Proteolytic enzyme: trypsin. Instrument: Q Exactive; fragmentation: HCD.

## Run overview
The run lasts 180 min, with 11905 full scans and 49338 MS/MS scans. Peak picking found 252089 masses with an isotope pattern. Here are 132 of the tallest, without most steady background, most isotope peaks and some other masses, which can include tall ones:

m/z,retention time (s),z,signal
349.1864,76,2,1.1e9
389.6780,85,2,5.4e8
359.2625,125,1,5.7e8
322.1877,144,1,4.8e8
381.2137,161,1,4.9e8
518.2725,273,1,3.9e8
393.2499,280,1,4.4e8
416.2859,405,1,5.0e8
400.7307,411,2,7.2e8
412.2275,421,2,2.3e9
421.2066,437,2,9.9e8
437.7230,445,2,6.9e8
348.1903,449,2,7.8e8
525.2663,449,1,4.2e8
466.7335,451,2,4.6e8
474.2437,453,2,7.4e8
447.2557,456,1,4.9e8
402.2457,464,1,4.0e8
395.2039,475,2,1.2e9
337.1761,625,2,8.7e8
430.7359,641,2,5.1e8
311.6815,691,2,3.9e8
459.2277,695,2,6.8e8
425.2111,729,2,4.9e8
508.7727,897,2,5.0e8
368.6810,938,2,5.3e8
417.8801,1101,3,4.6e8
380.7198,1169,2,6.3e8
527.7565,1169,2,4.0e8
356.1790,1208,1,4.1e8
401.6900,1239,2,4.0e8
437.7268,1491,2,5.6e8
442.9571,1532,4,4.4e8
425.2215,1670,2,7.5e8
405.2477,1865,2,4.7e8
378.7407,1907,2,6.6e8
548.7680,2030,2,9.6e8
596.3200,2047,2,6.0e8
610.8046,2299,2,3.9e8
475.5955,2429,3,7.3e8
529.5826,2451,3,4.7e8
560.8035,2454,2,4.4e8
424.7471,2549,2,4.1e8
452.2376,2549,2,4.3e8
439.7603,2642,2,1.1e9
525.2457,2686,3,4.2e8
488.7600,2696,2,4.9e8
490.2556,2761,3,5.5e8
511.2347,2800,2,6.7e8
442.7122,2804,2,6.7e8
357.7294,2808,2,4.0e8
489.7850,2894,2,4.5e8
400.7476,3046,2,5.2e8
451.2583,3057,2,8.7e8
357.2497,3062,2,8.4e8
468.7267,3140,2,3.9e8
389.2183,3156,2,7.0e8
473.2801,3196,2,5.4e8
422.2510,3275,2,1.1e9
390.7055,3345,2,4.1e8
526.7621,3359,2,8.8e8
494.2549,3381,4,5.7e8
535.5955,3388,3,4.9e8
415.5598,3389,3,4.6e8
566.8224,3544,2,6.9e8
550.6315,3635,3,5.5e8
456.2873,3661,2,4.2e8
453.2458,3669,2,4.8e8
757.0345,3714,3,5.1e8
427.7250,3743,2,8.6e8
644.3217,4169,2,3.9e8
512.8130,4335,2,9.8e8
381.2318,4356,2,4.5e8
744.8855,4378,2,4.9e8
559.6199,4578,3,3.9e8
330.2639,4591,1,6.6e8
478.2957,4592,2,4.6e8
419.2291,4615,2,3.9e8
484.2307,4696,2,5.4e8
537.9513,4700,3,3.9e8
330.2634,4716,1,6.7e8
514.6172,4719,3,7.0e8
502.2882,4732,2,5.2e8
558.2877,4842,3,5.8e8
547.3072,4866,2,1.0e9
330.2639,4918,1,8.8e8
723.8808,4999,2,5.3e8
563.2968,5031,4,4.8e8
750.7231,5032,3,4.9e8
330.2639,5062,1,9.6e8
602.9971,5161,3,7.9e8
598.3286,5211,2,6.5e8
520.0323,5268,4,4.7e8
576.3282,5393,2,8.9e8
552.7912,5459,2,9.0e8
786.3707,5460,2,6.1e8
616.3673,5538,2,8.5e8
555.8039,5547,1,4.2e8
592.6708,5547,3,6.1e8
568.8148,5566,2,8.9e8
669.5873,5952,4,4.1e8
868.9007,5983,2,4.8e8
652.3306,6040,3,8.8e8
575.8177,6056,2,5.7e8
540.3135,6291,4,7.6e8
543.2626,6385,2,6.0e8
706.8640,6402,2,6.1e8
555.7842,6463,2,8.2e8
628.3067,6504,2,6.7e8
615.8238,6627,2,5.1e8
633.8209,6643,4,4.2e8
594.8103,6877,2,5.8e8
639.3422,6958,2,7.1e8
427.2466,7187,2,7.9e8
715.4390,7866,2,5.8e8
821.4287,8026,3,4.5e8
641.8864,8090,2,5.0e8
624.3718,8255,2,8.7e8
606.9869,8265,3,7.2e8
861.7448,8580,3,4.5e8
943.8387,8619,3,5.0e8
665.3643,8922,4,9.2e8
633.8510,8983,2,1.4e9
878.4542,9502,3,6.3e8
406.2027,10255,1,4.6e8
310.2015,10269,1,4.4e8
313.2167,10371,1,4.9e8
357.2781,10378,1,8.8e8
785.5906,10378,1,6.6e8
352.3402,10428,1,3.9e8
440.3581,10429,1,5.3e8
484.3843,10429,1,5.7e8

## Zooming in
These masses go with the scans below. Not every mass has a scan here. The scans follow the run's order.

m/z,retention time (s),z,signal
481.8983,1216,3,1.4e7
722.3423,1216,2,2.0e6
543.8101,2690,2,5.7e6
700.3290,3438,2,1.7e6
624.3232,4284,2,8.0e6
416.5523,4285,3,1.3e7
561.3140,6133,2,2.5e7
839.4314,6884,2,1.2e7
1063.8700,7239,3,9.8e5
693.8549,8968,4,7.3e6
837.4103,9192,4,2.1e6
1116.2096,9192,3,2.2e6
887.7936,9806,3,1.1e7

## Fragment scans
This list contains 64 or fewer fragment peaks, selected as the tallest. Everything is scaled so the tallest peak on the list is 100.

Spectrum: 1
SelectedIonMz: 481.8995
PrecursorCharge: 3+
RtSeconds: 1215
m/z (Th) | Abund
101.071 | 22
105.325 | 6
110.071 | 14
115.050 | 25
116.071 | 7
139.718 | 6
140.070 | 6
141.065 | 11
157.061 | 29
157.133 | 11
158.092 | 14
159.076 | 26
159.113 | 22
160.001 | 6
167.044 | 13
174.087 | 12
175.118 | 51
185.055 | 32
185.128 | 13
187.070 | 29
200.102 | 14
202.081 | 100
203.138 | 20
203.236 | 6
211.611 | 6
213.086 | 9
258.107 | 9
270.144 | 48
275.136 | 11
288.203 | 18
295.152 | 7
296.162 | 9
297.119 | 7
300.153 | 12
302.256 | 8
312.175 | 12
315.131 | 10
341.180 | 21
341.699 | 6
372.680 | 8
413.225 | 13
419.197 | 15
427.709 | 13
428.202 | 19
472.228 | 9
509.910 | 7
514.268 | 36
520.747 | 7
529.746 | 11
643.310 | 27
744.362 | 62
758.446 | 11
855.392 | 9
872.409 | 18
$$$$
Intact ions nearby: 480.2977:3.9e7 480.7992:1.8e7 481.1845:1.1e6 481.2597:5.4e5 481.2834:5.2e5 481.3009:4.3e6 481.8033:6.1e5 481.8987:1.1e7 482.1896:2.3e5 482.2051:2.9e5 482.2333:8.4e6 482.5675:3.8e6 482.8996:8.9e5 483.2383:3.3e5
Leading candidate: SNLADAQTETTHR
Est. probability: 0.99
Other contenders: n/a
Peak assignments:
mz,ion
101.071,imm. Q
110.071,imm. H
157.133,int. LA-CO
158.092,y(1)-NH3+
159.076,int. AD-CO
174.087,a(2)+
175.118,y(1)+
185.055,b(2)-NH3+
185.128,int. LA
187.070,int. AD
200.102,int. AQ
202.081,b(2)+
258.107,int. ADA
295.152,y(2)-NH3+
300.153,int. LAD
312.175,y(2)+
372.680,y(6)++
413.225,y(3)+
427.709,y(7)-H2O++
428.202,y(7)-NH3++
472.228,y(8)++
514.268,y(4)+
520.747,y(9)-H2O++
529.746,y(9)++
643.310,y(5)+
744.362,y(6)+
855.392,y(7)-NH3+
872.409,y(7)+

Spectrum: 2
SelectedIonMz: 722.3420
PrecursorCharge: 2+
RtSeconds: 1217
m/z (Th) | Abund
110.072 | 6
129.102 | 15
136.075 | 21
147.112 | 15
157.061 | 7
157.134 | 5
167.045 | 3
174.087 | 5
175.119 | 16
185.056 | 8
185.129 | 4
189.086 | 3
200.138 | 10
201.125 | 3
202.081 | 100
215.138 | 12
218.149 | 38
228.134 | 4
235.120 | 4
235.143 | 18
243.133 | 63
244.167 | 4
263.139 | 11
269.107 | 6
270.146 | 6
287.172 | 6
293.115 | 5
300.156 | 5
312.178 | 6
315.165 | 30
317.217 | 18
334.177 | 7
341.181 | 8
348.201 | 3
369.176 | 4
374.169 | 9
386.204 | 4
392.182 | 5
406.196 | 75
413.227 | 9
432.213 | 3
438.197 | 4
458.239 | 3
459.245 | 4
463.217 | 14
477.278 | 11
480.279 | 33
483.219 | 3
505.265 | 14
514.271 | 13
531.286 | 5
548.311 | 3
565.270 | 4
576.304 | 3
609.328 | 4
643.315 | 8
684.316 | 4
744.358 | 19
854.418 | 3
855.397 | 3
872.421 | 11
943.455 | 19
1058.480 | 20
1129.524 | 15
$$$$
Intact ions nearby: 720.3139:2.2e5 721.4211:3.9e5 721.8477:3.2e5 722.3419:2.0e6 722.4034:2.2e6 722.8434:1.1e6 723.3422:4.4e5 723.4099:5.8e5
The same neutral mass as scan 1, in a different charge state and at about the same time. The peaks in common include that scan's b(2)+, y(1)+, y(2)+, y(3)+, y(4)+, y(5)+, y(6)+ and y(7)+.
Leading candidate: SNLADAQTETTHR
Est. probability: 0.99
Other contenders: n/a
Peak assignments:
mz,ion
110.072,imm. H
174.087,a(2)+
175.119,y(1)+
185.056,b(2)-NH3+
202.081,b(2)+
287.172,a(3)+
300.156,int. LAD
312.178,y(2)+
315.165,b(3)+
369.176,b(4)-NH3+
386.204,b(4)+
413.227,y(3)+
483.219,b(5)-H2O+
514.271,y(4)+
565.270,y(10)++
643.315,y(5)+
744.358,y(6)+
854.418,y(7)-H2O+
855.397,y(7)-NH3+
872.421,y(7)+
943.455,y(8)+
1058.480,y(9)+
1129.524,y(10)+

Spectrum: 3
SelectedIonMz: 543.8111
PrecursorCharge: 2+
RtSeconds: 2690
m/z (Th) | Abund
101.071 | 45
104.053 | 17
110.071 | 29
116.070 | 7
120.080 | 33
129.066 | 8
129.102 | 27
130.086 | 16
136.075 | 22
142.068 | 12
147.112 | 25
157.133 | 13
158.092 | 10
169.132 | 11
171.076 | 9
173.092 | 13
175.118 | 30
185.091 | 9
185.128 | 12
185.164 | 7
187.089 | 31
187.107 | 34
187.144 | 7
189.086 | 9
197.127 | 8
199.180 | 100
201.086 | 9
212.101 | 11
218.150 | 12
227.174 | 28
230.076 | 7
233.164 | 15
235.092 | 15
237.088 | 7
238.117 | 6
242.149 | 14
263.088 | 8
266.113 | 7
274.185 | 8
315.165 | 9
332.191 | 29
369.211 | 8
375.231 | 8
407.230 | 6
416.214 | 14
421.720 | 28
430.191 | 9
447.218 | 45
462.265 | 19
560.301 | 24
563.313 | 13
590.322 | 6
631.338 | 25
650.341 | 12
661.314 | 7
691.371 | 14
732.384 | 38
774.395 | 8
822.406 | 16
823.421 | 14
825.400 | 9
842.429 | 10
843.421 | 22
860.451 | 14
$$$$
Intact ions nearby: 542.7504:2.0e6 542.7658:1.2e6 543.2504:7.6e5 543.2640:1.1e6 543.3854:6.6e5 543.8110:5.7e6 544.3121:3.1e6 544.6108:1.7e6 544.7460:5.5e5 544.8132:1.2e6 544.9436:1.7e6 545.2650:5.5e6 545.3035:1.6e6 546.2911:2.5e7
Leading candidate: LLQTAIDNAK
Est. probability: 0.99
Other contenders: n/a
Peak assignments:
mz,ion
101.071,imm. Q
129.102,y(1)-H2O+
130.086,y(1)-NH3+
147.112,y(1)+
199.180,a(2)+
218.150,y(2)+
227.174,b(2)+
315.165,y(3)-NH3+
332.191,y(3)+
421.720,y(8)-H2O++
430.191,y(4)-NH3+
447.218,y(4)+
560.301,y(5)+
631.338,y(6)+
732.384,y(7)+
842.429,y(8)-H2O+
843.421,y(8)-NH3+
860.451,y(8)+

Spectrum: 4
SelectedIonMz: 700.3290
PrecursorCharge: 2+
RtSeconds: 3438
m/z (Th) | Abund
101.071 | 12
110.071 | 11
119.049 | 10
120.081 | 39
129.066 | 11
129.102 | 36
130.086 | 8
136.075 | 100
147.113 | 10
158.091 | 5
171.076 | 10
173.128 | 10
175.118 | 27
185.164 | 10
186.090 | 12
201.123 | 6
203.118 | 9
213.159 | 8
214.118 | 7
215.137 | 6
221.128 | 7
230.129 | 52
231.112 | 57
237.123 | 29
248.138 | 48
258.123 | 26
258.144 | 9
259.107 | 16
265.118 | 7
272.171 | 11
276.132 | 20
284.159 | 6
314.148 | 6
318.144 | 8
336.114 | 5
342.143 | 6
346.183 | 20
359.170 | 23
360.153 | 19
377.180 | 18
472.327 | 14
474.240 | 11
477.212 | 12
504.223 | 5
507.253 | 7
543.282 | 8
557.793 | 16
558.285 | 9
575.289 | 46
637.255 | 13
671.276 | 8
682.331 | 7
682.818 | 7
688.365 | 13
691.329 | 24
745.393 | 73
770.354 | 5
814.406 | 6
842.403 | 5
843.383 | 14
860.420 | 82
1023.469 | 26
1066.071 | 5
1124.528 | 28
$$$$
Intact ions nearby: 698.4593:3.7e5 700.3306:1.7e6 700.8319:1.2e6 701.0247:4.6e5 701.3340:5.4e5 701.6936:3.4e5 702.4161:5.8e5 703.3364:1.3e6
Leading candidate: QFTYN(deam)GITQGNR
Est. probability: 0.99
Other contenders: n/a
Peak assignments:
mz,ion
101.071,a(1)+
120.081,imm. F
136.075,imm. Y
158.091,y(1)-NH3+
175.118,y(1)+
215.137,int. IT
237.123,int. TY-CO
248.138,a(2)+
258.123,b(2)-H2O+
259.107,b(2)-NH3+
265.118,int. TY
276.132,b(2)+
346.183,y(3)+
359.170,b(3)-H2O+
360.153,b(3)-NH3+
377.180,b(3)+
474.240,y(4)+
575.289,y(5)+
637.255,b(5)-H2O+
688.365,y(6)+
691.329,parent-H2O++
745.393,y(7)+
842.403,y(8)-H2O+
843.383,y(8)-NH3+
860.420,y(8)+
1023.469,y(9)+
1124.528,y(10)+

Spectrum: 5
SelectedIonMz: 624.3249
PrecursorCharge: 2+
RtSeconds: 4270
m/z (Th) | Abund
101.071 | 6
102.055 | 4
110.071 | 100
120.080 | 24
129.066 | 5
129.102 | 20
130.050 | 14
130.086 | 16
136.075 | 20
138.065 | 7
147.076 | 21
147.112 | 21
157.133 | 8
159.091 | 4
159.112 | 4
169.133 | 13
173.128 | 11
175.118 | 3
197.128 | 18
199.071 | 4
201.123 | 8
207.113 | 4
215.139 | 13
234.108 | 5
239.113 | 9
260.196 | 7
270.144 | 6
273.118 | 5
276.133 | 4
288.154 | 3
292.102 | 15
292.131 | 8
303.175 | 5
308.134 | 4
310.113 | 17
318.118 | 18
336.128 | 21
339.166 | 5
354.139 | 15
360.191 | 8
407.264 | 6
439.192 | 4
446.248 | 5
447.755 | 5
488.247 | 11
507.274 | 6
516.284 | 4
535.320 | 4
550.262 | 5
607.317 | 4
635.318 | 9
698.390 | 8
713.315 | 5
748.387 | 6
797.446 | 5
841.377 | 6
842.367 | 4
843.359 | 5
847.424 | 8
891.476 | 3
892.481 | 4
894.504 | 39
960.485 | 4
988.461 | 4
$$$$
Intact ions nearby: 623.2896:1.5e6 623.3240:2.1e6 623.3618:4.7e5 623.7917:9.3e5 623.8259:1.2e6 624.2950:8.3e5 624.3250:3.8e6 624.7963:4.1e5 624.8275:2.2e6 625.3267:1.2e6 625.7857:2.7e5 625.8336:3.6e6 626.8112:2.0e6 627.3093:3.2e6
Leading candidate: DTHPVYQFLK
Est. probability: 0.99
Other contenders: n/a
Peak assignments:
mz,ion
101.071,imm. Q
110.071,imm. H
120.080,imm. F
129.102,y(1)-H2O+
130.086,y(1)-NH3+
136.075,imm. Y
147.112,y(1)+
169.133,int. PV-CO
197.128,int. PV
199.071,b(2)-H2O+
239.113,int. TH
260.196,y(2)+
276.133,int. QF
336.128,b(3)-H2O+
354.139,b(3)+
360.191,int. PVY
407.264,y(3)+
439.192,int. YQF
447.755,y(7)++
488.247,int. PVYQ
516.284,y(8)++
535.320,y(4)+
550.262,b(5)+
635.318,int. PVYQF
698.390,y(5)+
713.315,b(6)+
797.446,y(6)+
841.377,b(7)+
894.504,y(7)+
988.461,b(8)+

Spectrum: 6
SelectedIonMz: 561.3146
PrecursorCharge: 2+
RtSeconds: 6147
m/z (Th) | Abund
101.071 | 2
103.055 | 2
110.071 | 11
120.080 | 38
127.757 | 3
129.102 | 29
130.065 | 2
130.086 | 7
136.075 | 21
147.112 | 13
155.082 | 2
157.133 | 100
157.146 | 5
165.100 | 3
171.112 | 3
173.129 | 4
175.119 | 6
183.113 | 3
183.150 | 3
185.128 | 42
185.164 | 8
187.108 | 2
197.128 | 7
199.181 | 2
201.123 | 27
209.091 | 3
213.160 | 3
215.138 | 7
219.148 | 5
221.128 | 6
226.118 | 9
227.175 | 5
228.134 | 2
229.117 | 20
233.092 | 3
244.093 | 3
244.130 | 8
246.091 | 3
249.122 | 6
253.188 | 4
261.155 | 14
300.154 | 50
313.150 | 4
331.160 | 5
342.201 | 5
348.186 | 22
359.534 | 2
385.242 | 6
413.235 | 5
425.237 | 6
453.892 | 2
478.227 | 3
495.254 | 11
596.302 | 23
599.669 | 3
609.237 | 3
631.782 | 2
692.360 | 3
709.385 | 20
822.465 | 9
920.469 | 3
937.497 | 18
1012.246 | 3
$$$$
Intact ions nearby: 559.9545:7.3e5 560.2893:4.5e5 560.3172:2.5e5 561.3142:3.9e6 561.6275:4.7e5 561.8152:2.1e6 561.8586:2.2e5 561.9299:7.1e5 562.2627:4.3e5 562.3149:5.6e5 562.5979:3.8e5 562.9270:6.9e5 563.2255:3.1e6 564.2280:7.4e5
Leading candidate: ALDILTFSNK
Est. probability: 0.99
Other contenders: n/a
Peak assignments:
mz,ion
120.080,imm. F
129.102,y(1)-H2O+
130.086,y(1)-NH3+
147.112,y(1)+
157.133,a(2)+
185.128,b(2)+
197.128,int. LT-H2O
199.181,int. IL-CO
201.123,int. LD-CO
215.138,int. LT
221.128,int. TF-CO
227.175,int. IL
229.117,int. LD
244.130,y(2)-NH3+
249.122,int. TF
261.155,y(2)+
300.154,b(3)+
331.160,y(3)-NH3+
342.201,int. LDI
348.186,y(3)+
385.242,a(4)+
413.235,b(4)+
478.227,y(4)-NH3+
495.254,y(4)+
596.302,y(5)+
692.360,y(6)-NH3+
709.385,y(6)+
822.465,y(7)+
920.469,y(8)-NH3+
937.497,y(8)+

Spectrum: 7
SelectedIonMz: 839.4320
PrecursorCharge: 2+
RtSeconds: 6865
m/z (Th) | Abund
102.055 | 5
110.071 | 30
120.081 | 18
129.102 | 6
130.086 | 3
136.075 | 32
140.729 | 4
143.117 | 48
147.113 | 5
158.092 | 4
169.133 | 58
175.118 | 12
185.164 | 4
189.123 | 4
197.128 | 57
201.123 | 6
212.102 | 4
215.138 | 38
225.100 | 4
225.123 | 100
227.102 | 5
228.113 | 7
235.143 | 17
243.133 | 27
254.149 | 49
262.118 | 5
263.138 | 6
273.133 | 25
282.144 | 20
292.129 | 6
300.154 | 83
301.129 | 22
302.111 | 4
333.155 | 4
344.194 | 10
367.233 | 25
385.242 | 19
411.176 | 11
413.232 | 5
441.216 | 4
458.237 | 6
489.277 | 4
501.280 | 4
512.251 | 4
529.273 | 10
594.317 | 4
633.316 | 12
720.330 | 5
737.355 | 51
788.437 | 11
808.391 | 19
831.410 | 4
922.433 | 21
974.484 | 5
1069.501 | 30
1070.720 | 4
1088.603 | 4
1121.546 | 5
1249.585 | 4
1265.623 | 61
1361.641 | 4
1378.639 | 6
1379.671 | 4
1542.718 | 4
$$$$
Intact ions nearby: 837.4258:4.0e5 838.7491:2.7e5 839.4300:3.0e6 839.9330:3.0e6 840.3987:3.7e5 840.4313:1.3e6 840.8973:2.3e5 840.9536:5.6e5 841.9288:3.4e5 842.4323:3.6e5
Leading candidate: ELGIPVFNAPYSNTR
Est. probability: 0.99
Other contenders: n/a
Peak assignments:
mz,ion
102.055,a(1)+
120.081,imm. F
136.075,imm. Y
158.092,y(1)-NH3+
169.133,int. PV-CO
175.118,y(1)+
197.128,int. PV
215.138,a(2)+
225.123,b(2)-H2O+
243.133,b(2)+
262.118,int. FN
282.144,b(3)-H2O+
300.154,b(3)+
333.155,int. FNA
344.194,int. PVF
367.233,int. GIPV
458.237,int. PVFN
529.273,int. PVFNA
633.316,y(11)++
720.330,y(6)-NH3+
737.355,y(6)+
808.391,y(7)+
922.433,y(8)+
1069.501,y(9)+
1265.623,y(11)+

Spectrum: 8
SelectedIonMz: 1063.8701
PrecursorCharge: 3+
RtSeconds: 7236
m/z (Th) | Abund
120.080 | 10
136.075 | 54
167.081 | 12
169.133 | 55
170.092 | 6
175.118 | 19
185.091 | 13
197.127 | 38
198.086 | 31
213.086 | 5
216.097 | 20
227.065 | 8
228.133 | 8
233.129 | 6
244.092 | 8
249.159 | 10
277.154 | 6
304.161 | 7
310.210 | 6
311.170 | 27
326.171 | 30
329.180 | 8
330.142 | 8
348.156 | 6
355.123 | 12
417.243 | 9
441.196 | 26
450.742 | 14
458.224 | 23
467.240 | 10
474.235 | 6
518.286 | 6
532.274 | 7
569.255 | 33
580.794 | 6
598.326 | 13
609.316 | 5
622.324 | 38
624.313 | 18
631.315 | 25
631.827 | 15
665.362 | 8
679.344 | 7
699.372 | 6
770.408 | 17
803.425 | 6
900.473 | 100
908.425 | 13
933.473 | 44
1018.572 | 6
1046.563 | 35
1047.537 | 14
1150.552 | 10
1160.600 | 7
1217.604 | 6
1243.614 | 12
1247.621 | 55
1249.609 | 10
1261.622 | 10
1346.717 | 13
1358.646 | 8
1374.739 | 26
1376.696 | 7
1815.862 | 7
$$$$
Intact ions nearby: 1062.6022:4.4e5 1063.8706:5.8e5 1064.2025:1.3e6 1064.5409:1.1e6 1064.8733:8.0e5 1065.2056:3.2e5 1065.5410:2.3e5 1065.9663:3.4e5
Leading candidate: VNRLDTAYINTIPVEDQPSYPGDLTLER
Est. probability: 0.99
Other contenders: n/a
Peak assignments:
mz,ion
136.075,imm. Y
167.081,int. PS-H2O
169.133,int. PV-CO
175.118,y(1)+
185.091,int. PS
197.127,int. PV
198.086,int. NT-H2O
216.097,int. NT
228.133,int. IN
244.092,int. DQ
249.159,int. YI-CO
277.154,int. YI
304.161,y(2)+
310.210,int. IPV
311.170,int. INT-H2O
326.171,int. PVE
329.180,int. INT
330.142,int. PSY-H2O
348.156,int. PSY
417.243,y(3)+
441.196,int. PVED
450.742,y(8)++
467.240,b(8)++
518.286,y(4)+
532.274,y(9)++
569.255,int. PVEDQ
580.794,b(10)++
598.326,b(5)+
622.324,b(11)-H2O++
624.313,y(11)++
679.344,y(12)-H2O++
699.372,b(6)+
770.408,b(7)+
803.425,y(7)+
900.473,y(8)+
908.425,y(16)++
933.473,b(8)+
1046.563,b(9)+
1150.552,y(10)+
1160.600,b(10)+
1247.621,y(11)+
1358.646,y(12)-NH3+
1374.739,b(12)+
1815.862,y(16)+

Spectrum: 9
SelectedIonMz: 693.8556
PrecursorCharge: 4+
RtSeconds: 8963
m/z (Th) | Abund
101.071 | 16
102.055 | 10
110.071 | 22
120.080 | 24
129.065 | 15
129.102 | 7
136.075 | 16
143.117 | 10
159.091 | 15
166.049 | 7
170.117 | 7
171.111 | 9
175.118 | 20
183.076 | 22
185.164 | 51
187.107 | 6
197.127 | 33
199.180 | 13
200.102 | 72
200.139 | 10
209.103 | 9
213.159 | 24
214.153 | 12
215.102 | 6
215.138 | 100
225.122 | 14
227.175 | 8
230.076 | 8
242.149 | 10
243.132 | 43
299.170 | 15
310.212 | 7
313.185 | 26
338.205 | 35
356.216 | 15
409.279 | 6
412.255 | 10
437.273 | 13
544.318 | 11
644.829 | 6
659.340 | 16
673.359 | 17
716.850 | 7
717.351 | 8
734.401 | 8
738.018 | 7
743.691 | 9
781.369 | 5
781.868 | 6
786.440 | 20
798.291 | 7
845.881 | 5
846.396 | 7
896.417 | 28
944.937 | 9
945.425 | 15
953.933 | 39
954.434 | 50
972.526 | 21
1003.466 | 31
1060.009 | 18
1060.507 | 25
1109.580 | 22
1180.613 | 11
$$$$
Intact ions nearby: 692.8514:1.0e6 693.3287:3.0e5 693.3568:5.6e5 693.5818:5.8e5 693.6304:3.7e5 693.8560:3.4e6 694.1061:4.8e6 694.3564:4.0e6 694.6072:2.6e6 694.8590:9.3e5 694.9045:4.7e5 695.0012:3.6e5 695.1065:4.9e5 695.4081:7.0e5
Leading candidate: EILVAQLVDTEEDHAHWLEQQLR
Est. probability: 0.99
Other contenders: n/a
Peak assignments:
mz,ion
101.071,imm. Q
102.055,a(1)+
110.071,imm. H
143.117,int. VA-CO
159.091,imm. W
171.111,int. VA
175.118,y(1)+
185.164,int. LV-CO
187.107,int. VD-CO
199.180,int. IL-CO
200.102,int. AQ
209.103,int. HA
213.159,int. LV
214.153,int. QL-CO
215.102,int. VD
215.138,a(2)+
225.122,b(2)-H2O+
227.175,int. IL
242.149,int. QL
243.132,b(2)+
299.170,int. VAQ
313.185,int. AQL
338.205,b(3)-H2O+
356.216,b(3)+
412.255,int. LVAQ
437.273,b(4)-H2O+
544.318,y(4)+
659.340,y(10)++
673.359,y(5)+
716.850,y(11)++
717.351,y(11)++ isotope
743.691,b(19)+++
781.369,y(12)++
781.868,y(12)++ isotope
786.440,y(6)+
896.417,y(14)++
945.425,y(15)-NH3++
953.933,y(15)++
954.434,y(15)++ isotope
972.526,y(7)+
1003.466,y(16)++
1060.009,y(17)++
1060.507,y(17)++ isotope
1109.580,y(8)+
1180.613,y(9)+

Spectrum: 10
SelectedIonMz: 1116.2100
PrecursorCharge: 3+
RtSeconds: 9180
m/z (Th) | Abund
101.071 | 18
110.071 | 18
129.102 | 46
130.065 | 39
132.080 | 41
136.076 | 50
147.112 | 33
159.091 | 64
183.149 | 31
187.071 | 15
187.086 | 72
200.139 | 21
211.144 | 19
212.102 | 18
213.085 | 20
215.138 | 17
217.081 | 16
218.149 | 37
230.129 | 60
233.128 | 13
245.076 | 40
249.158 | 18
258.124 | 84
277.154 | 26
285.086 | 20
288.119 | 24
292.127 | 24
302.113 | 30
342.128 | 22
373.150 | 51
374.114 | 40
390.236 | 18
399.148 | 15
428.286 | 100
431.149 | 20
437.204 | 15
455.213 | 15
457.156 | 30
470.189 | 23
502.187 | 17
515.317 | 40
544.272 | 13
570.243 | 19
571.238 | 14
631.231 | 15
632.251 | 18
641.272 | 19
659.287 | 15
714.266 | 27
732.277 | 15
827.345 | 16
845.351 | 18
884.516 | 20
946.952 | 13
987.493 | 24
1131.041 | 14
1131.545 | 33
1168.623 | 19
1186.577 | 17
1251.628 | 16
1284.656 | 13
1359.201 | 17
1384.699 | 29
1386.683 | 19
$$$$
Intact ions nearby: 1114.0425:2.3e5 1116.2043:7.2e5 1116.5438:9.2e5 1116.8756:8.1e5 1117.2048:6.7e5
Leading candidate: AWDEETLLQTADAYQQVTDFHQQLSPIAK
Est. probability: 0.90
Other contenders: n/a
Peak assignments:
mz,ion
101.071,imm. Q
110.071,imm. H
129.102,y(1)-H2O+
136.076,imm. Y
147.112,y(1)+
159.091,imm. W
183.149,int. PI-CO
187.071,int. AD
200.139,y(2)-H2O+
211.144,int. PI
215.138,int. TL
217.081,int. TD
218.149,y(2)+
230.129,a(2)+
245.076,int. DE
249.158,y(5)-H2O++
258.124,b(2)+
288.119,int. TAD
292.127,int. YQ
302.113,int. WD
373.150,b(3)+
428.286,y(4)+
502.187,b(4)+
515.317,y(5)+
631.231,b(5)+
714.266,b(6)-H2O+
732.277,b(6)+
827.345,b(7)-H2O+
845.351,b(7)+
884.516,y(8)+
987.493,y(17)++
1131.041,y(20)++
1131.545,y(20)++ isotope
1168.623,y(10)+
1186.577,y(21)-NH3++
1251.628,y(22)++
1384.699,y(12)+

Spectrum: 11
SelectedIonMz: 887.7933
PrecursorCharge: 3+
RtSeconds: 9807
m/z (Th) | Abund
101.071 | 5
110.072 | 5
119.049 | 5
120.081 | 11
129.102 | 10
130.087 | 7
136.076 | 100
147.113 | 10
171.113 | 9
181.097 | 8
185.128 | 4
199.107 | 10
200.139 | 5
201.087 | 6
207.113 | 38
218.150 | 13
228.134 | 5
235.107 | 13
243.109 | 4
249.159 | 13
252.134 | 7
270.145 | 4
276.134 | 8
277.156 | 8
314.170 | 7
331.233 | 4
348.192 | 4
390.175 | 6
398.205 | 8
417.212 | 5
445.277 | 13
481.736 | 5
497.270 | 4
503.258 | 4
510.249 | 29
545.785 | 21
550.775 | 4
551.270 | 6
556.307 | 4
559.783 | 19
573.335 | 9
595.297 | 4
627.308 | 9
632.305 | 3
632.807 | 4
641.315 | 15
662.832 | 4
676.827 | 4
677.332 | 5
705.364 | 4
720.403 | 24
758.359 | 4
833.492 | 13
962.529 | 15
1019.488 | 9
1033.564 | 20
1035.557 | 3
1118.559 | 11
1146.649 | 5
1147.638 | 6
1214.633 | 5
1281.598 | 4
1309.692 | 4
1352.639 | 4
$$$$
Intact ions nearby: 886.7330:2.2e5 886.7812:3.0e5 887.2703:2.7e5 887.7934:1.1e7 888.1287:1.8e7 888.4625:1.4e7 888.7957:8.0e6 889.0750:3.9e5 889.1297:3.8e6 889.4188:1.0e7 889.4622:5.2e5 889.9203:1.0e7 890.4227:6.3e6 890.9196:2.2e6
Leading candidate: no peptide assigned

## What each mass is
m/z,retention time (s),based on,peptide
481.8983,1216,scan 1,SNLADAQTETTHR
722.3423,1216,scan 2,SNLADAQTETTHR
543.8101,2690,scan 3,LLQTAIDNAK
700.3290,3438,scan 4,QFTYN(deam)GITQGNR
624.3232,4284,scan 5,DTHPVYQFLK
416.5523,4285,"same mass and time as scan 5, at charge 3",DTHPVYQFLK
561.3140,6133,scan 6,ALDILTFSNK
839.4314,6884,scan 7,ELGIPVFNAPYSNTR
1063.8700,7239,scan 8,VNRLDTAYINTIPVEDQPSYPGDLTLER
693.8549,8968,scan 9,EILVAQLVDTEEDHAHWLEQQLR
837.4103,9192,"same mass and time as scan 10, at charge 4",AWDEETLLQTADAYQQVTDFHQQLSPIAK
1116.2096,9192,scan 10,AWDEETLLQTADAYQQVTDFHQQLSPIAK
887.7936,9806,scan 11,unlabelled